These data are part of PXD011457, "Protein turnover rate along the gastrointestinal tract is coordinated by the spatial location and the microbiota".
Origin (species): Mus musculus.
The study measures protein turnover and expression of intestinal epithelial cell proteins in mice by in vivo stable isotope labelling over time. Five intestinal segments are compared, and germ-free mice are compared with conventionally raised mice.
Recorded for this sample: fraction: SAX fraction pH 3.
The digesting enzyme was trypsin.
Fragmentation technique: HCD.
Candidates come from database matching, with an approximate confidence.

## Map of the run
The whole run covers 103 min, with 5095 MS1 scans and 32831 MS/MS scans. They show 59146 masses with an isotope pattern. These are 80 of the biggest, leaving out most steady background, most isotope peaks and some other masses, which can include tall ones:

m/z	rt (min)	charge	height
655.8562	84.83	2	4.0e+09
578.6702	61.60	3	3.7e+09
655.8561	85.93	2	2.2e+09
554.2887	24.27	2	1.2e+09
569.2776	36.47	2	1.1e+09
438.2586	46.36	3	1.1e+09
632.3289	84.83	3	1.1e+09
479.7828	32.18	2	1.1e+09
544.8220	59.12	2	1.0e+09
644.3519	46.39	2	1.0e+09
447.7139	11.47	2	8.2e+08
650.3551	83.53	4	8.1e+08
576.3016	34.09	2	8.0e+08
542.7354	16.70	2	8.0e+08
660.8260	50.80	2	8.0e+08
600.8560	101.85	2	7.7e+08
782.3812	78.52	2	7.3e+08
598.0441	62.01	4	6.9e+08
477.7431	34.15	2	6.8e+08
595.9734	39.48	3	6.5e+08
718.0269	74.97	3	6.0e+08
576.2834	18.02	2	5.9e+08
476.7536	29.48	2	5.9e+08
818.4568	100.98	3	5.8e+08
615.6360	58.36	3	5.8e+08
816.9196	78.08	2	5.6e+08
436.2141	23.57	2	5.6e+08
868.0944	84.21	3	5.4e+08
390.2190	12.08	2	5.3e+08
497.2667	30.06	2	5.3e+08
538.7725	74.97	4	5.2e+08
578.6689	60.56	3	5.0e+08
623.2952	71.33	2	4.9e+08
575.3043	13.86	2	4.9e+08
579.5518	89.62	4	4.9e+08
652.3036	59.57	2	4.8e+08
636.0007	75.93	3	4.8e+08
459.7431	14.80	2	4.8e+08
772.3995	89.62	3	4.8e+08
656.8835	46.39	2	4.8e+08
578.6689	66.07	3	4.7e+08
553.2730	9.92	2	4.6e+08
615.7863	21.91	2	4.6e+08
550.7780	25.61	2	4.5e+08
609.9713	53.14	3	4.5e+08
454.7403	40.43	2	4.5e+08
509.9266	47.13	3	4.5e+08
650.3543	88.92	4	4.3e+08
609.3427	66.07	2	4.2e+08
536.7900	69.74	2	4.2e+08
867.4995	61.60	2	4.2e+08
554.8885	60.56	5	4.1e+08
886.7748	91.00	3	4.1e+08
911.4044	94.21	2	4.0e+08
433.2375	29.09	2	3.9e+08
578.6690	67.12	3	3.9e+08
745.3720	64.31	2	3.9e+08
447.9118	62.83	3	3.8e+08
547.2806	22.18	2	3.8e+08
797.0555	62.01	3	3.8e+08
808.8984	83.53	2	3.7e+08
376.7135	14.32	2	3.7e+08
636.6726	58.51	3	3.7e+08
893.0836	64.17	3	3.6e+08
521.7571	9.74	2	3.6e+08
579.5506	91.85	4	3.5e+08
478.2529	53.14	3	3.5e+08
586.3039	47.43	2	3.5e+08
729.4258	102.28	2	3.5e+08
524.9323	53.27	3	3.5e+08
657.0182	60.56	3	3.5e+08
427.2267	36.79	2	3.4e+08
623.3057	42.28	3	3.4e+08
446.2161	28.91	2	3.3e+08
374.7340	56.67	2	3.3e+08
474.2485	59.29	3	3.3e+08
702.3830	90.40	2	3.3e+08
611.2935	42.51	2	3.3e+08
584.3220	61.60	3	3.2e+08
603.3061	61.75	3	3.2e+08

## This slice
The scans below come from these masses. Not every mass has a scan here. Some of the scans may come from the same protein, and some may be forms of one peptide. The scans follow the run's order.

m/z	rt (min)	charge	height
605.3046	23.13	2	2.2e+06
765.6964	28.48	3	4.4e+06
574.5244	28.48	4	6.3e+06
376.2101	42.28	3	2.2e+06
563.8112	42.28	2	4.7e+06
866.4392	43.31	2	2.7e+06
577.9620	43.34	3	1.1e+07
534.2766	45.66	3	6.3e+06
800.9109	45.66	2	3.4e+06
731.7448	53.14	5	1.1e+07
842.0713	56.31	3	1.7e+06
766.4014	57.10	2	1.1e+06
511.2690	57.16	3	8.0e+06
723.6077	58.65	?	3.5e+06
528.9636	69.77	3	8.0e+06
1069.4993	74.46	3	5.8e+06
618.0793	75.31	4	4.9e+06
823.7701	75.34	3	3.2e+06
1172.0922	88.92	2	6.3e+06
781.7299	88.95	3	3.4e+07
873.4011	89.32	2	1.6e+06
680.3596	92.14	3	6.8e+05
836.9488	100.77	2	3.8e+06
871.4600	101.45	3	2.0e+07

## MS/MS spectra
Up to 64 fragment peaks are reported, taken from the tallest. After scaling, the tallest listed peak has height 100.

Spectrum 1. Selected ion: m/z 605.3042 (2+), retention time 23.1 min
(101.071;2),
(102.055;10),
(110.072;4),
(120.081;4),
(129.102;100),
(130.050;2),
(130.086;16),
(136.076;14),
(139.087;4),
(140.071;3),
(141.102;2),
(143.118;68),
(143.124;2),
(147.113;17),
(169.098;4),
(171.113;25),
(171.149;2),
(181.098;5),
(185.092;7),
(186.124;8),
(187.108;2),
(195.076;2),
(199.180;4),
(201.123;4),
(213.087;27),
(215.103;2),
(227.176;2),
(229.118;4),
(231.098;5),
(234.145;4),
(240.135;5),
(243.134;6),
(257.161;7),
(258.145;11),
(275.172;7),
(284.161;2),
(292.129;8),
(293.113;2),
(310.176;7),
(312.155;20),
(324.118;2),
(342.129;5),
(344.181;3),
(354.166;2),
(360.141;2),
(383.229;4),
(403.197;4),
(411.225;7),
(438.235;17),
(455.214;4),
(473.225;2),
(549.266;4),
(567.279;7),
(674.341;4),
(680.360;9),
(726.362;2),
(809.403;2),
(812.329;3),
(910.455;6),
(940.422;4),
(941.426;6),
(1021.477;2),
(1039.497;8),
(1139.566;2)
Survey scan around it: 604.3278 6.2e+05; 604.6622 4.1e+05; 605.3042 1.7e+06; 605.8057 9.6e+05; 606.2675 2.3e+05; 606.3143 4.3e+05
Candidate: AVETELEYQK (99%)
From: Disheveled-associated activator of morphogenesis 1 (Daam1, Q8BPM0)
Annotation:
101.071	immonium Q
102.055	immonium E
129.102	y1-H2O
130.086	y1-NH3
136.076	immonium Y
143.118	a2
147.113	y1
171.113	b2
257.161	y2-H2O
258.145	y2-NH3
275.172	y2
342.129	internal-ETE-H2O
344.181	internal-TEL
360.141	internal-ETE
438.235	y3
473.225	internal-ETEL
549.266	y4-H2O
567.279	y4
680.360	y5
809.403	y6
910.455	y7
1021.477	y8-H2O
1039.497	y8

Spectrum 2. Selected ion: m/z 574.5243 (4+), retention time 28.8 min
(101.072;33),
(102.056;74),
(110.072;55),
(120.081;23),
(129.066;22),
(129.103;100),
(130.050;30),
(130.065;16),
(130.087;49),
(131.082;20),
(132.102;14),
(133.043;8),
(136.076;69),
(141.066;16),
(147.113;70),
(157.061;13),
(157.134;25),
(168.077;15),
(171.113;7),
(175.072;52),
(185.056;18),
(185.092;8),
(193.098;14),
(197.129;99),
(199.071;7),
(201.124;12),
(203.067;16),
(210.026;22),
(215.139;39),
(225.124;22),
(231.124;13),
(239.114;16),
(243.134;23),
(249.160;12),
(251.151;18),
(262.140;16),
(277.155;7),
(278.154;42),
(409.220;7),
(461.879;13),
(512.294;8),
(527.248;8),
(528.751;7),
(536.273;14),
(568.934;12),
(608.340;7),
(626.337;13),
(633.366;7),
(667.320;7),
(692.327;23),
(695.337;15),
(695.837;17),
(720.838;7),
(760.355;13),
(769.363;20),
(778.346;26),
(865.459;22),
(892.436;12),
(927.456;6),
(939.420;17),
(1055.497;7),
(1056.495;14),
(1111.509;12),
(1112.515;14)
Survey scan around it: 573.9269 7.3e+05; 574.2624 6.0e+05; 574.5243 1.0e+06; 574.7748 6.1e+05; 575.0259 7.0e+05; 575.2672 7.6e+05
Candidate: ELGTLHTEETQEGSQKHEEL (90%)
From: UDP-glucose:glycoprotein glucosyltransferase 1 (Uggt1, Q6P5E4)
Annotation:
101.072	immonium Q
102.056	a1
110.072	immonium H
132.102	y1
215.139	a2
225.124	b2-H2O
243.134	b2
409.220	internal-GTLH
527.248	y4
528.751	y9++
927.456	y8
939.420	y16-NH3++
1056.495	y9

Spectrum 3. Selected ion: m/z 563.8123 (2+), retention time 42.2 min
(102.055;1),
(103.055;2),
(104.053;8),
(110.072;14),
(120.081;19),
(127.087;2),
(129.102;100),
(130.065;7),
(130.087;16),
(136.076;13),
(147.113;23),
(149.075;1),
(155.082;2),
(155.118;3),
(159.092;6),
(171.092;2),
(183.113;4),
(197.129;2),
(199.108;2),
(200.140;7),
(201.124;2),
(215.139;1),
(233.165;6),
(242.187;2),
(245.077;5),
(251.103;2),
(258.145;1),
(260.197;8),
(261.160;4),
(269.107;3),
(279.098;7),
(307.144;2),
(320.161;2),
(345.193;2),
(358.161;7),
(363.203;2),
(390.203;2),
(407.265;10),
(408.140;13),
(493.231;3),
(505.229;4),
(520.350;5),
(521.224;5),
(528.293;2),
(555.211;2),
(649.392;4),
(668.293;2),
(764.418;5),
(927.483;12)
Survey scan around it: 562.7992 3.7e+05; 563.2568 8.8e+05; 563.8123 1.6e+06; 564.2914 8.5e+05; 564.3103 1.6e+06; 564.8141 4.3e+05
Candidate: AKYDEIFLK (99%)
From: Epidermal growth factor receptor substrate 15 (Eps15, P42567)
Annotation:
102.055	immonium E
120.081	immonium F
129.102	y1-H2O
130.087	y1-NH3
136.076	immonium Y
147.113	y1
183.113	b2-NH3
200.140	b2
242.187	y2-H2O
260.197	y2
345.193	b3-H2O
358.161	internal-DEI
363.203	b3
390.203	internal-EIF
407.265	y3
408.140	internal-YDE
505.229	internal-DEIF
520.350	y4
521.224	internal-YDEI
528.293	y8++
649.392	y5
764.418	y6
927.483	y7

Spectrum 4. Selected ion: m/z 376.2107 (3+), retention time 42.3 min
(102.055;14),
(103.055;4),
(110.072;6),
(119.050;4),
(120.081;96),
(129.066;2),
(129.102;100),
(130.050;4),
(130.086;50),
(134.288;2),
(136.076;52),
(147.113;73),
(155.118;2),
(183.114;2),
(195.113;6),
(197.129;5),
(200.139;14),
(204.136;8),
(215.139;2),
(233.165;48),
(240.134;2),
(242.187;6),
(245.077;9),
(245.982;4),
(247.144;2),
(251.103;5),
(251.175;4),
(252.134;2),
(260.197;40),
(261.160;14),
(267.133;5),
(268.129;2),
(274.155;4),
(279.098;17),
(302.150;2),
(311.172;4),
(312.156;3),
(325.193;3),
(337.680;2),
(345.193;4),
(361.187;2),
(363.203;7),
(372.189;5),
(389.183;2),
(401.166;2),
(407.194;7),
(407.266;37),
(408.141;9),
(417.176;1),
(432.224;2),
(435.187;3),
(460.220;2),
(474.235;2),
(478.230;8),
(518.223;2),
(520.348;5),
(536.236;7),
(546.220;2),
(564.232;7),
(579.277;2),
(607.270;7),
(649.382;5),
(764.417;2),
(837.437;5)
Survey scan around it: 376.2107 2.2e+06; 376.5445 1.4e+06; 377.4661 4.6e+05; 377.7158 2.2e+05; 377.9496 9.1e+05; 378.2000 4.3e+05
The same neutral mass as scan 3, at another charge and at about the same time. Shared peaks include scan 3's b2, b3, y1, y2, y3, y4 and y6.
Candidate: AKYDEIFLK (99%)
From: Epidermal growth factor receptor substrate 15 (Eps15, P42567)
Annotation:
102.055	immonium E
120.081	immonium F
129.102	y1-H2O
130.086	y1-NH3
136.076	immonium Y
147.113	y1
183.114	b2-NH3
200.139	b2
204.136	y3++
233.165	internal-IF-CO
242.187	y2-H2O
245.077	internal-DE
251.103	internal-YD-CO
260.197	y2
261.160	internal-IF
279.098	internal-YD
345.193	b3-H2O
363.203	b3
407.194	internal-KYD
407.266	y3
408.141	internal-YDE
460.220	b4-H2O
478.230	b4
520.348	y4
536.236	internal-KYDE
579.277	a5
607.270	b5
764.417	y6

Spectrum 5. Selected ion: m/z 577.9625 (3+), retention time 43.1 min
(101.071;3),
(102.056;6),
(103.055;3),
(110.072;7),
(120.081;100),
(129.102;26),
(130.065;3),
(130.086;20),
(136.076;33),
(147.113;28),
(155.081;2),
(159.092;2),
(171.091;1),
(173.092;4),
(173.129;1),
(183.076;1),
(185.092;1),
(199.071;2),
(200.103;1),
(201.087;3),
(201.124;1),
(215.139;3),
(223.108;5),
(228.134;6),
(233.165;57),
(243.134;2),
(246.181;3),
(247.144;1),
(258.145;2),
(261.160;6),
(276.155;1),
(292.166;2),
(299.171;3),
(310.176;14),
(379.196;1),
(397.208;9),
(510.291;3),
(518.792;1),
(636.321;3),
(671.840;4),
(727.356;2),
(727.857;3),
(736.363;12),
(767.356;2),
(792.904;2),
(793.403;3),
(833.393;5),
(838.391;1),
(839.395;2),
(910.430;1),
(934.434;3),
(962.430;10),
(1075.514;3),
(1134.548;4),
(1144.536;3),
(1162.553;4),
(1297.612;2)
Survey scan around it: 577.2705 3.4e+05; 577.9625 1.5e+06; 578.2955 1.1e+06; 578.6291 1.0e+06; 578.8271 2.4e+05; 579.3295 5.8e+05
Candidate: FIEAAQRYNELSYK (99%)
From: COP9 signalosome complex subunit 4 (Cops4, O88544)
Annotation:
101.071	immonium Q
102.056	immonium E
120.081	immonium F
129.102	y1-H2O
130.086	y1-NH3
136.076	immonium Y
147.113	y1
173.092	internal-EA-CO
173.129	internal-LS-CO
183.076	internal-EA-H2O
200.103	internal-AQ
201.087	internal-EA
201.124	internal-LS
215.139	internal-IE-CO
233.165	a2
243.134	internal-IE
261.160	b2
292.166	y2-H2O
310.176	y2
379.196	y3-H2O
397.208	y3
510.291	y4
636.321	y10++
671.840	y11++
727.356	y12-H2O++
727.857	y12-H2O++ isotope
736.363	y12++
792.904	y13++
793.403	y13++ isotope

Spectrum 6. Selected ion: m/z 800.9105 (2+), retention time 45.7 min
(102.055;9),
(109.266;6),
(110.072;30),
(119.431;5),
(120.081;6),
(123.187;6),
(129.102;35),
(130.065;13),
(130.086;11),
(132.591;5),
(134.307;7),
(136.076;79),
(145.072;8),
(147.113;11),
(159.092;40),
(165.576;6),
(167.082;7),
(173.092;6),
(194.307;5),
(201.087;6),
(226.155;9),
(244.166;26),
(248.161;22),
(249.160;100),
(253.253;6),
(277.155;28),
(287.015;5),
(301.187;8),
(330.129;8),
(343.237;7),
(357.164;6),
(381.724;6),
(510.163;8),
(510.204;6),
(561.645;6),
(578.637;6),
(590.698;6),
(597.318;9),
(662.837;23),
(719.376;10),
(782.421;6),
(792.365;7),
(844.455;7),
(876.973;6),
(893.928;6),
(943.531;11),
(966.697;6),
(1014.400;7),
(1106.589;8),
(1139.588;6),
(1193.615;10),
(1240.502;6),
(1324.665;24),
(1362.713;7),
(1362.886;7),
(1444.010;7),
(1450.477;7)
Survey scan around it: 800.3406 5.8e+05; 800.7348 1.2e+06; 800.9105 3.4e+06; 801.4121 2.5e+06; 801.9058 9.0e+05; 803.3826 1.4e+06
Candidate: YIMSYVSRVSGGGPK (99%)
From: Unconventional myosin-Ie (Myo1e, E9Q634)
Annotation:
129.102	y1-H2O
130.086	y1-NH3
136.076	immonium Y
147.113	y1
226.155	y2-H2O
244.166	y2
249.160	a2
277.155	b2
301.187	y3
597.318	y12++
662.837	y13++
719.376	y14++
844.455	y9
943.531	y10
1106.589	y11
1193.615	y12
1324.665	y13

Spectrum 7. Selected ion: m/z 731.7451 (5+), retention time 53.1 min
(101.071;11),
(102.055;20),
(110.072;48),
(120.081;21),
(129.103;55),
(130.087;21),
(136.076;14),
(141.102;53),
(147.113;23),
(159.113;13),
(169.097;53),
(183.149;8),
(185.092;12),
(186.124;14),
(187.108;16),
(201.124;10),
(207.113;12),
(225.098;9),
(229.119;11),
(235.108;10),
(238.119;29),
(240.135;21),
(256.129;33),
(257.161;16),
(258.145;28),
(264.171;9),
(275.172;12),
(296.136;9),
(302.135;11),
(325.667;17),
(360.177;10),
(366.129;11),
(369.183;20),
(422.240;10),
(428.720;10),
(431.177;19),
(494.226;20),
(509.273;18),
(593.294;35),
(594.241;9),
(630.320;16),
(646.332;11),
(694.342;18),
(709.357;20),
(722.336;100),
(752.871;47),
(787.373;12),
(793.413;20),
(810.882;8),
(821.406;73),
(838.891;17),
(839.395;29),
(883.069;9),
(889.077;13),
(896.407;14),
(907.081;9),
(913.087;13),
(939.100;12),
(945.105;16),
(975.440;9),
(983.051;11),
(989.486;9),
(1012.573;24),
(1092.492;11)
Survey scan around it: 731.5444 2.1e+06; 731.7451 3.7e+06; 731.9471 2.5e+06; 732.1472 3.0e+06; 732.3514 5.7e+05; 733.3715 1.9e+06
Candidate: KYSDVEVPASVTGHSFASDGDSGTC[Carbamidomethyl]SPLRHSFQK isolated at M+1 (99%)
From: Alpha-adducin (Add1, Q9QYC0)
Annotation:
101.071	immonium Q
102.055	immonium E
110.072	immonium H
120.081	immonium F
129.103	y1-H2O
130.087	y1-NH3
136.076	immonium Y
141.102	internal-PA-CO
147.113	y1
159.113	internal-SV-CO
169.097	internal-PA
185.092	internal-SP
187.108	internal-SV
201.124	internal-VT
207.113	internal-SF-CO
225.098	internal-HS
229.119	internal-VE
235.108	internal-SF
238.119	internal-PAS-H2O
256.129	internal-PAS
257.161	y2-H2O
258.145	y2-NH3
264.171	a2
275.172	y2
296.136	internal-TGH
302.135	internal-SDV
366.129	internal-YSD
422.240	y3
431.177	internal-SDVE
494.226	b4
509.273	y4
593.294	b5
630.320	y10++
646.332	y5
694.342	a6
709.357	y12++
722.336	b6
752.871	y13++
793.413	a7
821.406	b7
838.891	y15++
839.395	y15++ isotope
889.077	y25+++
896.407	y16++
945.105	y27+++
975.440	y18++
989.486	b9
1012.573	y8
1092.492	y20++

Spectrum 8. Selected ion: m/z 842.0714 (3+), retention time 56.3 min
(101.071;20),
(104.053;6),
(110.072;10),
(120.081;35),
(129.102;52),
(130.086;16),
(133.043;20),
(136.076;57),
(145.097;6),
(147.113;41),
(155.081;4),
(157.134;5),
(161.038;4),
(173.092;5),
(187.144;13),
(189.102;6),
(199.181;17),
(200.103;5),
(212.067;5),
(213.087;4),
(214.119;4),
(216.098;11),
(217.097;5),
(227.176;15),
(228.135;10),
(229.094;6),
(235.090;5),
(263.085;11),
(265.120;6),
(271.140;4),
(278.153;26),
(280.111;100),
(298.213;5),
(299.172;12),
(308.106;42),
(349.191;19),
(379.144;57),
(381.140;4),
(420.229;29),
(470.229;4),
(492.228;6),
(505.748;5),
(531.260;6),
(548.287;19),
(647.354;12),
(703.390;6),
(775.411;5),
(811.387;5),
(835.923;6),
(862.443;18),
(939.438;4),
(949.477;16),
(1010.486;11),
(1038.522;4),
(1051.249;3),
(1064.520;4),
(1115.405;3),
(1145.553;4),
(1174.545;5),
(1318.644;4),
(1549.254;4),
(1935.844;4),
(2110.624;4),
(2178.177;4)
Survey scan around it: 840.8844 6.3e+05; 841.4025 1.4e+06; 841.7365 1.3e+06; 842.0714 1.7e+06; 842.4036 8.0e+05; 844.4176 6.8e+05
Candidate: C[Carbamidomethyl]FALYRQAYTANNSSQVQAAMK isolated at M+2 (95%)
From: Mitochondrial import receptor subunit TOM70 (Tomm70, Q9CZW5)
Annotation:
101.071	immonium Q
104.053	immonium M
120.081	immonium F
129.102	y1-H2O
130.086	y1-NH3
133.043	a1
136.076	immonium Y
145.097	internal-TA-CO
147.113	y1
155.081	internal-TA-H2O
173.092	internal-TA
200.103	internal-QA
216.098	internal-SQ
228.135	internal-QV
229.094	internal-NN
265.120	internal-YT
271.140	internal-QAA
278.153	y2
280.111	a2
299.172	internal-VQA
308.106	b2
349.191	y3
379.144	b3
420.229	y4
470.229	b7++
492.228	b4
505.748	b8++
531.260	y5-NH3
548.287	y5
647.354	y6
775.411	y7
811.387	b6
862.443	y8
949.477	y9
1010.486	b8

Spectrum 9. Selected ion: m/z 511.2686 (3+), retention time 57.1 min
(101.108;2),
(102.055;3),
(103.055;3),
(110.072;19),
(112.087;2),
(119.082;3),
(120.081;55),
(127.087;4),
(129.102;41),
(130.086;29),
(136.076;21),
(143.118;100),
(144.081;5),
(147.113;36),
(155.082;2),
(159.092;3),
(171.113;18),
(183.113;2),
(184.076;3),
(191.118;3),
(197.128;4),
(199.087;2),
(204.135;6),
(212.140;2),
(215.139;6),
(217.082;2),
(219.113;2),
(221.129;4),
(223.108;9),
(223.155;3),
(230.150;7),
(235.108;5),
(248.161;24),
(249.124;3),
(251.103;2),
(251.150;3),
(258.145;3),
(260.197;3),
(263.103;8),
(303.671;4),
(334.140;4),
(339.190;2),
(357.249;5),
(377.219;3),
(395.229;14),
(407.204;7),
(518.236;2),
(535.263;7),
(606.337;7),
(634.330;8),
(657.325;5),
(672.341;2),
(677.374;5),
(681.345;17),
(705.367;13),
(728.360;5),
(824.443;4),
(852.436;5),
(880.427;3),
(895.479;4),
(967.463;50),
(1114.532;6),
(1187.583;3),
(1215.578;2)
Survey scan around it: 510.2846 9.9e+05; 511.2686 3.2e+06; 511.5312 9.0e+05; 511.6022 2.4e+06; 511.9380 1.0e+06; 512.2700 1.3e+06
Candidate: AVSYRQVAFDFTK (99%)
From: Phosphatidylinositol-binding clathrin assembly protein (Picalm, Q7M6Y3)
Annotation:
101.108	immonium K
112.087	immonium R-NH3
120.081	immonium F
129.102	y1-H2O
130.086	y1-NH3
136.076	immonium Y
143.118	a2
147.113	y1
171.113	b2
191.118	internal-AF-CO
219.113	internal-AF
221.129	internal-FT-CO
223.108	internal-SY-CO
230.150	a3
235.108	internal-FD-CO
248.161	y2
249.124	internal-FT
251.103	internal-SY
258.145	b3
263.103	internal-FD
334.140	internal-AFD
377.219	y3-H2O
395.229	y3
407.204	internal-SYR
535.263	internal-SYRQ
657.325	y5
672.341	y11-H2O++
677.374	a6
681.345	y11++
705.367	b6
728.360	y6

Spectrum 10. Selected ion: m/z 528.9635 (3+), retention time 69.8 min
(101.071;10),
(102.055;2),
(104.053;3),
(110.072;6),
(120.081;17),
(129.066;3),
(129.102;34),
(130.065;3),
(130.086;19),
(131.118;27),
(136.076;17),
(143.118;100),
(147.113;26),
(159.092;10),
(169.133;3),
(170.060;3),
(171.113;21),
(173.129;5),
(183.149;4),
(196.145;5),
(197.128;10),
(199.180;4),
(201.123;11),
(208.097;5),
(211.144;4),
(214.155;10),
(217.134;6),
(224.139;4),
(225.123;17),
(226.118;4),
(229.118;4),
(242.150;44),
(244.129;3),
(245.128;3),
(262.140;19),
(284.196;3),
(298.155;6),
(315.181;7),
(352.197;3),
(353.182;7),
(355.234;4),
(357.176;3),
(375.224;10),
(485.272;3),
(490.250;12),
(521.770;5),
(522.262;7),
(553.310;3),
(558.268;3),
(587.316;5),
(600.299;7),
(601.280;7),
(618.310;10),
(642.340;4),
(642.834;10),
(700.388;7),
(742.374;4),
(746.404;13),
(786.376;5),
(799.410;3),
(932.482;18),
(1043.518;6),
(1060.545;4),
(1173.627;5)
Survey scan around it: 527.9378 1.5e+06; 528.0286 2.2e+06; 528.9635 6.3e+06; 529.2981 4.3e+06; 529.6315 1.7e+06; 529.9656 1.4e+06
Candidate: GLLQLQWKQDLDK (99%)
From: Mitochondrial import receptor subunit TOM70 (Tomm70, Q9CZW5)
Annotation:
101.071	immonium Q
129.102	y1-H2O
130.086	y1-NH3
143.118	a2
147.113	y1
159.092	immonium W
171.113	b2
201.123	internal-DL-CO
214.155	internal-LQ-CO
229.118	internal-DL
242.150	internal-LQ
244.129	y2-H2O
262.140	y2
284.196	b3
315.181	internal-WK
355.234	internal-LLQ
357.176	internal-QDL
375.224	y3
485.272	internal-KQDL
490.250	y4
521.770	y8-H2O++
522.262	y8-NH3++
558.268	internal-WKQD
587.316	y9++
600.299	y5-H2O
601.280	y5-NH3
618.310	y5
642.340	y10-H2O++
642.834	y10-NH3++
746.404	y6
932.482	y7
1043.518	y8-NH3
1060.545	y8
1173.627	y9

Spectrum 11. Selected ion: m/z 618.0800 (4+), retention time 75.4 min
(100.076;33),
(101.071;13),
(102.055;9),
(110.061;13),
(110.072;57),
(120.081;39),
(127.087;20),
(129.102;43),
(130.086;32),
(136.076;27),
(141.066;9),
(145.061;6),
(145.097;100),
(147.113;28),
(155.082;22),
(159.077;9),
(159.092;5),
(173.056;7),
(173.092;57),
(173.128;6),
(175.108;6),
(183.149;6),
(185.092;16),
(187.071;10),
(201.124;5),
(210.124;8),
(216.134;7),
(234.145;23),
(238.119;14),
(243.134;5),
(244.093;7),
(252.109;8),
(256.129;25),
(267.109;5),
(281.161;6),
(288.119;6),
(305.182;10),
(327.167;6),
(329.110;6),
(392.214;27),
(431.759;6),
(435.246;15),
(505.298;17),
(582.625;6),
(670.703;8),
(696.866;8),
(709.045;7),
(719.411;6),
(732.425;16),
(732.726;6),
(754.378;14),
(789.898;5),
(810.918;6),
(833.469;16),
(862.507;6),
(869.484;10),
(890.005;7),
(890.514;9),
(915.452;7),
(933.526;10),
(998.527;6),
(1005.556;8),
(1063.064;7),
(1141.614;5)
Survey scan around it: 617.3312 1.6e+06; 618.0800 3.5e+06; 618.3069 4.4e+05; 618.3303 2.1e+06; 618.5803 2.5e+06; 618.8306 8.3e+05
Candidate: ATTADGSSILDRAVIEHNLLSASK (99%)
From: COP9 signalosome complex subunit 4 (Cops4, O88544)
Annotation:
102.055	immonium E
110.072	immonium H
129.102	y1-H2O
130.086	y1-NH3
141.066	internal-SA-H2O
145.061	internal-GS
145.097	a2
147.113	y1
155.082	b2-H2O
159.077	internal-SA
173.056	internal-DG
173.092	b2
173.128	internal-SI-CO
187.071	internal-AD
201.124	internal-SI
216.134	y2-H2O
234.145	y2
243.134	internal-IE
244.093	internal-ADG
252.109	internal-HN
256.129	b3-H2O
267.109	internal-EH
288.119	internal-TAD
305.182	y3
327.167	b4-H2O
392.214	y4
435.246	y8++
505.298	y5
670.703	y19+++
709.045	y20+++
719.411	y13++
732.425	y7
732.726	y21+++
833.469	y15++
869.484	y8
890.005	y16++
890.514	y16++ isotope
933.526	y17++
998.527	y9
1005.556	y19++
1063.064	y20++

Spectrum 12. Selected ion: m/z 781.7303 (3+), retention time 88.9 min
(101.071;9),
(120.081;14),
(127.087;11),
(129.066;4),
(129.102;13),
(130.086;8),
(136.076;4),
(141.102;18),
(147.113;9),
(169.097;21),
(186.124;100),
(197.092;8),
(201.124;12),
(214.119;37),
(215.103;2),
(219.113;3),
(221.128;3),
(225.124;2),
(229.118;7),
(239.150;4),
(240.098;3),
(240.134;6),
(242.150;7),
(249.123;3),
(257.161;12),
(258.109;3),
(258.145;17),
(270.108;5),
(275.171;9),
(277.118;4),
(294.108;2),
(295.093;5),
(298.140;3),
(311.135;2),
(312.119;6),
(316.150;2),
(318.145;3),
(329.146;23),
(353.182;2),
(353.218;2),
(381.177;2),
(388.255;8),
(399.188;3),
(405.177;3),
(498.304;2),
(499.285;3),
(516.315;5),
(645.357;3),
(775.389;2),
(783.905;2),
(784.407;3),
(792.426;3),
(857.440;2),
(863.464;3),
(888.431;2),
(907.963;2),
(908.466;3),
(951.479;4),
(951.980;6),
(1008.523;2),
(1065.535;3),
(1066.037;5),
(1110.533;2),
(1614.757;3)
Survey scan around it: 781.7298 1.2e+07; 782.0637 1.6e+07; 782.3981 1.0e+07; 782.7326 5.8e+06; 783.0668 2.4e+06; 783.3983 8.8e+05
Candidate: NVDLSTFYQNRAAAFEQLQK (99%)
From: Mitochondrial import receptor subunit TOM70 (Tomm70, Q9CZW5)
Annotation:
101.071	immonium Q
120.081	immonium F
129.102	y1-H2O
130.086	y1-NH3
136.076	immonium Y
147.113	y1
186.124	a2
197.092	b2-NH3
201.124	internal-LS
214.119	b2
215.103	internal-VD
219.113	internal-AF
221.128	internal-TF-CO
229.118	internal-DL
240.098	internal-EQ-H2O
242.150	internal-QL
249.123	internal-TF
257.161	y2-H2O
258.109	internal-EQ
258.145	y2-NH3
275.171	y2
277.118	internal-FE
298.140	internal-DLS-H2O
311.135	b3-H2O
312.119	b3-NH3
316.150	internal-DLS
329.146	b3
388.255	y3
405.177	internal-FEQ
498.304	y4-H2O
499.285	y4-NH3
516.315	y4
645.357	y5
783.905	y13++
784.407	y13++ isotope
792.426	y6
857.440	y14++
863.464	y7
907.963	y15++
908.466	y15++ isotope
951.479	y16++
951.980	y16++ isotope
1065.535	y18++
1066.037	y18++ isotope

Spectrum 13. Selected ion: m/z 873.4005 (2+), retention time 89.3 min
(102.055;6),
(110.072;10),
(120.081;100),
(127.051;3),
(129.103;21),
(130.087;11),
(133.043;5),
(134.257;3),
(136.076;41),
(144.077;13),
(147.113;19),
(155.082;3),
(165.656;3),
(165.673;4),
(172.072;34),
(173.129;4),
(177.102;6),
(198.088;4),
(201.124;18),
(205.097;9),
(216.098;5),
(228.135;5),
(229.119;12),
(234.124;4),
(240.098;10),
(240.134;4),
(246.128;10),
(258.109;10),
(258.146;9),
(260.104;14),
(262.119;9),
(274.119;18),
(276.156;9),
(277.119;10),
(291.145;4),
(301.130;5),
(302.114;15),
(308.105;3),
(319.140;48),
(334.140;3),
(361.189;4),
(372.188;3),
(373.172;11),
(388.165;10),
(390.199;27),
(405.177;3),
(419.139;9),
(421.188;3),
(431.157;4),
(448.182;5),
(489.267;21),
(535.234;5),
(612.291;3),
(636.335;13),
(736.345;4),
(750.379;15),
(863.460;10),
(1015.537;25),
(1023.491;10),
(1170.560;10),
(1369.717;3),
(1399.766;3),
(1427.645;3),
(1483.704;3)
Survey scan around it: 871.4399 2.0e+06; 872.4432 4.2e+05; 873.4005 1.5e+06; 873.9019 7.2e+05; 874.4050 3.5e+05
Candidate: NGFEQFC[Carbamidomethyl]INFVNEK (99%)
From: Unconventional myosin-Ie (Myo1e, E9Q634) (or a close relative)
Annotation:
102.055	immonium E
120.081	immonium F
129.103	y1-H2O
130.087	y1-NH3
133.043	immonium C(cam)
144.077	a2
147.113	y1
172.072	b2
177.102	internal-GF-CO
205.097	internal-GF
228.135	internal-IN
234.124	internal-NF-CO
240.098	internal-EQ-H2O
258.109	internal-EQ
258.146	y2-H2O
262.119	internal-NF
276.156	y2
277.119	internal-FE
291.145	a3
301.130	b3-H2O
302.114	b3-NH3
308.105	internal-FC[Carbamidomethyl]
319.140	b3
334.140	internal-GFE
361.189	internal-NFV
372.188	y3-H2O
373.172	y3-NH3
388.165	internal-C[Carbamidomethyl]IN
390.199	y3
405.177	internal-FEQ
421.188	internal-FC[Carbamidomethyl]I
431.157	b4-NH3
448.182	b4
489.267	y4
535.234	internal-FC[Carbamidomethyl]IN
636.335	y5
750.379	y6
863.460	y7
1023.491	y8
1170.560	y9

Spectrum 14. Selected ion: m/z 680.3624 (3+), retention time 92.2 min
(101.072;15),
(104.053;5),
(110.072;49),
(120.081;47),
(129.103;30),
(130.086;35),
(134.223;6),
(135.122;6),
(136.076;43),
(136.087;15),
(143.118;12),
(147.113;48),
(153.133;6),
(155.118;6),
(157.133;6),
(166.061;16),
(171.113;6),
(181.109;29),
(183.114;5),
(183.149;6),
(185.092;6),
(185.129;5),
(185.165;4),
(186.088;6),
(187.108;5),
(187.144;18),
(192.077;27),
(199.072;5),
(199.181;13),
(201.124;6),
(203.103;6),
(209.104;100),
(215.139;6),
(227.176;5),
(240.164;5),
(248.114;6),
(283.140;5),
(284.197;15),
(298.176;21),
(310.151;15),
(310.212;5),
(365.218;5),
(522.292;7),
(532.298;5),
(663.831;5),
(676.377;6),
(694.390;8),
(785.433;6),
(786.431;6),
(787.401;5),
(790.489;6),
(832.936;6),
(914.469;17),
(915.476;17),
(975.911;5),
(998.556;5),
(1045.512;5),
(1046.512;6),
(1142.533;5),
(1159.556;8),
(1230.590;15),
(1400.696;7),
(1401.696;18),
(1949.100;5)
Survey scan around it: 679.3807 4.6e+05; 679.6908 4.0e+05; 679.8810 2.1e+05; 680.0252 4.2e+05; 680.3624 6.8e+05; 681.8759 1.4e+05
Candidate: AHTTLLGLANMETRYFAK isolated at M+2 (99%)
From: Nuclear pore complex protein Nup133 (Nup133, Q8R0G9)
Annotation:
104.053	immonium M
110.072	immonium H
120.081	immonium F
129.103	y1-H2O
130.086	y1-NH3
136.076	immonium Y
143.118	internal-LG-CO
147.113	y1
157.133	internal-LA-CO
171.113	internal-LG
181.109	a2
183.114	y3++
185.092	internal-TT-H2O
185.129	internal-LA
186.088	internal-AN
187.144	internal-TL-CO
199.181	internal-LL-CO
201.124	y2-NH3
203.103	internal-TT
209.104	b2
215.139	internal-TL
227.176	internal-LL
284.197	internal-LLG
310.151	b3
365.218	y3
663.831	y11-NH3++
676.377	b7-H2O
694.390	b7
785.433	y6
786.431	y6 isotope
914.469	y7
915.476	y7 isotope
1045.512	y8
1046.512	y8 isotope
1142.533	y9-NH3
1159.556	y9
1230.590	y10
1400.696	y12
1401.696	y12 isotope

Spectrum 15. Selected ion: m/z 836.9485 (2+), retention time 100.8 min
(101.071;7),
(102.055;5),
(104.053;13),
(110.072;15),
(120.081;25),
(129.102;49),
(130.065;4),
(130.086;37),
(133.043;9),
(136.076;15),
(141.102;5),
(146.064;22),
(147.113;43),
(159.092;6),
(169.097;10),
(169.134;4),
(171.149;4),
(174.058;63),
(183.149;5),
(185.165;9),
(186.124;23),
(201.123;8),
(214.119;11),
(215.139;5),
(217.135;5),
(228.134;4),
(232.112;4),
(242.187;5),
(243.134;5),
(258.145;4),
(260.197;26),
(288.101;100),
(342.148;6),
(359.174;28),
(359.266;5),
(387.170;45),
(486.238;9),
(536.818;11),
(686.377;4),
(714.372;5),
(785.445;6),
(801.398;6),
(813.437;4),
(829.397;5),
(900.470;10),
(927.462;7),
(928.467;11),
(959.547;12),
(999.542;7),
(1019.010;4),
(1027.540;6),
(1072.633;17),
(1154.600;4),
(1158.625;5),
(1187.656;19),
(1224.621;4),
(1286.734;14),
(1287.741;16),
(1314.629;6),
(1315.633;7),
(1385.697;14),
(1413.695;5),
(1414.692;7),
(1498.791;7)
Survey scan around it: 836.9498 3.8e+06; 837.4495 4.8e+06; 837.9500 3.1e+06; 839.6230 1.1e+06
Candidate: [Acetyl]-MNVVDLGRVGAC[Carbamidomethyl]VLK (99%)
From: Prostamide/prostaglandin F synthase (Prxl2b, Q9DB60)
Annotation:
104.053	immonium M
129.102	y1-H2O
130.086	y1-NH3
133.043	immonium C(cam)
146.064	a1
147.113	y1
174.058	b1
186.124	internal-NV-CO
214.119	internal-NV
228.134	internal-VGA
242.187	y2-H2O
260.197	y2
288.101	b2
359.174	a3
359.266	y3
387.170	b3
486.238	b4
536.818	y10++
959.547	y9
1072.633	y10
1154.600	b11
1187.656	y11
1286.734	y12
1287.741	y12 isotope
1314.629	b12
1315.633	b12 isotope
1385.697	a13
1413.695	b13
1414.692	b13 isotope

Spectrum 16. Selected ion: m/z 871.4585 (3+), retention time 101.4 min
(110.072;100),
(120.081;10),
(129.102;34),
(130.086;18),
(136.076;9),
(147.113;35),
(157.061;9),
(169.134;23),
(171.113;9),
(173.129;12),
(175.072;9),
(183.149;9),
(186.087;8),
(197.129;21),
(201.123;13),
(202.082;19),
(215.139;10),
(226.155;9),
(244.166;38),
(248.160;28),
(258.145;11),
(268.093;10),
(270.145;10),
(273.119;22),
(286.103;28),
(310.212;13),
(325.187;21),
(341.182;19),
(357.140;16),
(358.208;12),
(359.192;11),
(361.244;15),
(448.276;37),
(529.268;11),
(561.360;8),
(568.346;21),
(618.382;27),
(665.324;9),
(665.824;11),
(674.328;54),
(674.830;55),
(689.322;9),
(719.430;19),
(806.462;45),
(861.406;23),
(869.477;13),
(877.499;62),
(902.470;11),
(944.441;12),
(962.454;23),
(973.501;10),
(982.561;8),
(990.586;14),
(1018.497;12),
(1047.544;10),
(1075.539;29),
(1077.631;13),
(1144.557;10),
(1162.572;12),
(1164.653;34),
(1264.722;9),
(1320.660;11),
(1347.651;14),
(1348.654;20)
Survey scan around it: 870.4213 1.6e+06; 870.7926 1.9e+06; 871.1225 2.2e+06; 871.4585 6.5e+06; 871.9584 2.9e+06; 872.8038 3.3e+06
Candidate: DSTAASRATTLSNAVSSLASTGLSLTK isolated at M+2 (99%)
From: Phosphatidylinositol-binding clathrin assembly protein (Picalm, Q7M6Y3)
Annotation:
129.102	y1-H2O
130.086	y1-NH3
147.113	y1
171.113	internal-AV
173.129	internal-LS-CO
175.072	a2
186.087	internal-NA
197.129	internal-TL-H2O
201.123	internal-LS
202.082	internal-SN
215.139	internal-TL
248.160	y2
258.145	internal-AVS
273.119	internal-SNA
286.103	b3-H2O
357.140	b4-H2O
359.192	internal-SSLA
361.244	y3
448.276	y4
529.268	b11-H2O++
561.360	y5
618.382	y6
665.324	b14-H2O++
665.824	b14-H2O++ isotope
674.328	b14++
674.830	b14++ isotope
689.322	b7
719.430	y7
806.462	y8
861.406	b9
877.499	y9
944.441	b10-H2O
962.454	b10
990.586	y10
1047.544	a11
1075.539	b11
1144.557	b12-H2O
1162.572	b12
1164.653	y12
1347.651	b14
1348.654	b14 isotope

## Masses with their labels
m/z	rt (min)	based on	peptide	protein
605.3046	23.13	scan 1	AVETELEYQK	Daam1
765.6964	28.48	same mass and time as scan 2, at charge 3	ELGTLHTEETQEGSQKHEEL	Uggt1
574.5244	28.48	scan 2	ELGTLHTEETQEGSQKHEEL	Uggt1
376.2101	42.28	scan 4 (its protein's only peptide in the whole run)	AKYDEIFLK	Eps15 (rests on one peptide)
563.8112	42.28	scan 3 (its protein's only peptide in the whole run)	AKYDEIFLK	Eps15 (rests on one peptide)
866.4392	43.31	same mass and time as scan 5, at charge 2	FIEAAQRYNELSYK	Cops4
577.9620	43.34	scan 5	FIEAAQRYNELSYK	Cops4
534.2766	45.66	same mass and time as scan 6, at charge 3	YIMSYVSRVSGGGPK	Myo1e
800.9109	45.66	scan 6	YIMSYVSRVSGGGPK	Myo1e
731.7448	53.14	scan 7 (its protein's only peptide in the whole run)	KYSDVEVPASVTGHSFASDGDSGTC[Carbamidomethyl]SPLRHSFQK isolated at M+1	Add1 (rests on one peptide)
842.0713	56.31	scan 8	C[Carbamidomethyl]FALYRQAYTANNSSQVQAAMK isolated at M+2	Tomm70
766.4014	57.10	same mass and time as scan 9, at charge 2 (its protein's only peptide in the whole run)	AVSYRQVAFDFTK	Picalm (rests on one peptide)
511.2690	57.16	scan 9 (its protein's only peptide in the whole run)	AVSYRQVAFDFTK	Picalm (rests on one peptide)
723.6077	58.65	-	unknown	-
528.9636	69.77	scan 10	GLLQLQWKQDLDK	Tomm70
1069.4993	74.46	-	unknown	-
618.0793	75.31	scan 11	ATTADGSSILDRAVIEHNLLSASK	Cops4
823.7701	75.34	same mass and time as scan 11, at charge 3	ATTADGSSILDRAVIEHNLLSASK	Cops4
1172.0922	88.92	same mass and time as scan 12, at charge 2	NVDLSTFYQNRAAAFEQLQK	Tomm70
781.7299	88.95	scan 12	NVDLSTFYQNRAAAFEQLQK	Tomm70
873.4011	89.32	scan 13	NGFEQFC[Carbamidomethyl]INFVNEK	Myo1e (or a close relative)
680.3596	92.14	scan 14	AHTTLLGLANMETRYFAK isolated at M+2	Nup133
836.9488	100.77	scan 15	[Acetyl]-MNVVDLGRVGAC[Carbamidomethyl]VLK	Prxl2b
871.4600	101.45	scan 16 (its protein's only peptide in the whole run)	DSTAASRATTLSNAVSSLASTGLSLTK isolated at M+2	Picalm (rests on one peptide)

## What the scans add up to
- Scans 5 and 11: 2 peptides of COP9 signalosome complex subunit 4 (Cops4, O88544). These scans cover residues 201-214 and 291-314 of its 406 residues.
- Scans 6 and 13: 2 peptides of Unconventional myosin-Ie (Myo1e, E9Q634). These scans cover residues 124-138 and 398-411 of its 1107 residues. 1 of the peptides could also come from a close relative.
- Scans 8, 10 and 12: 3 peptides of Mitochondrial import receptor subunit TOM70 (Tomm70, Q9CZW5). These scans cover residues 152-171, 445-466 and 520-532 of its 611 residues.
- Scans 9 and 16: 2 peptides of Phosphatidylinositol-binding clathrin assembly protein (Picalm, Q7M6Y3). These scans cover residues 135-147 and 292-318 of its 660 residues.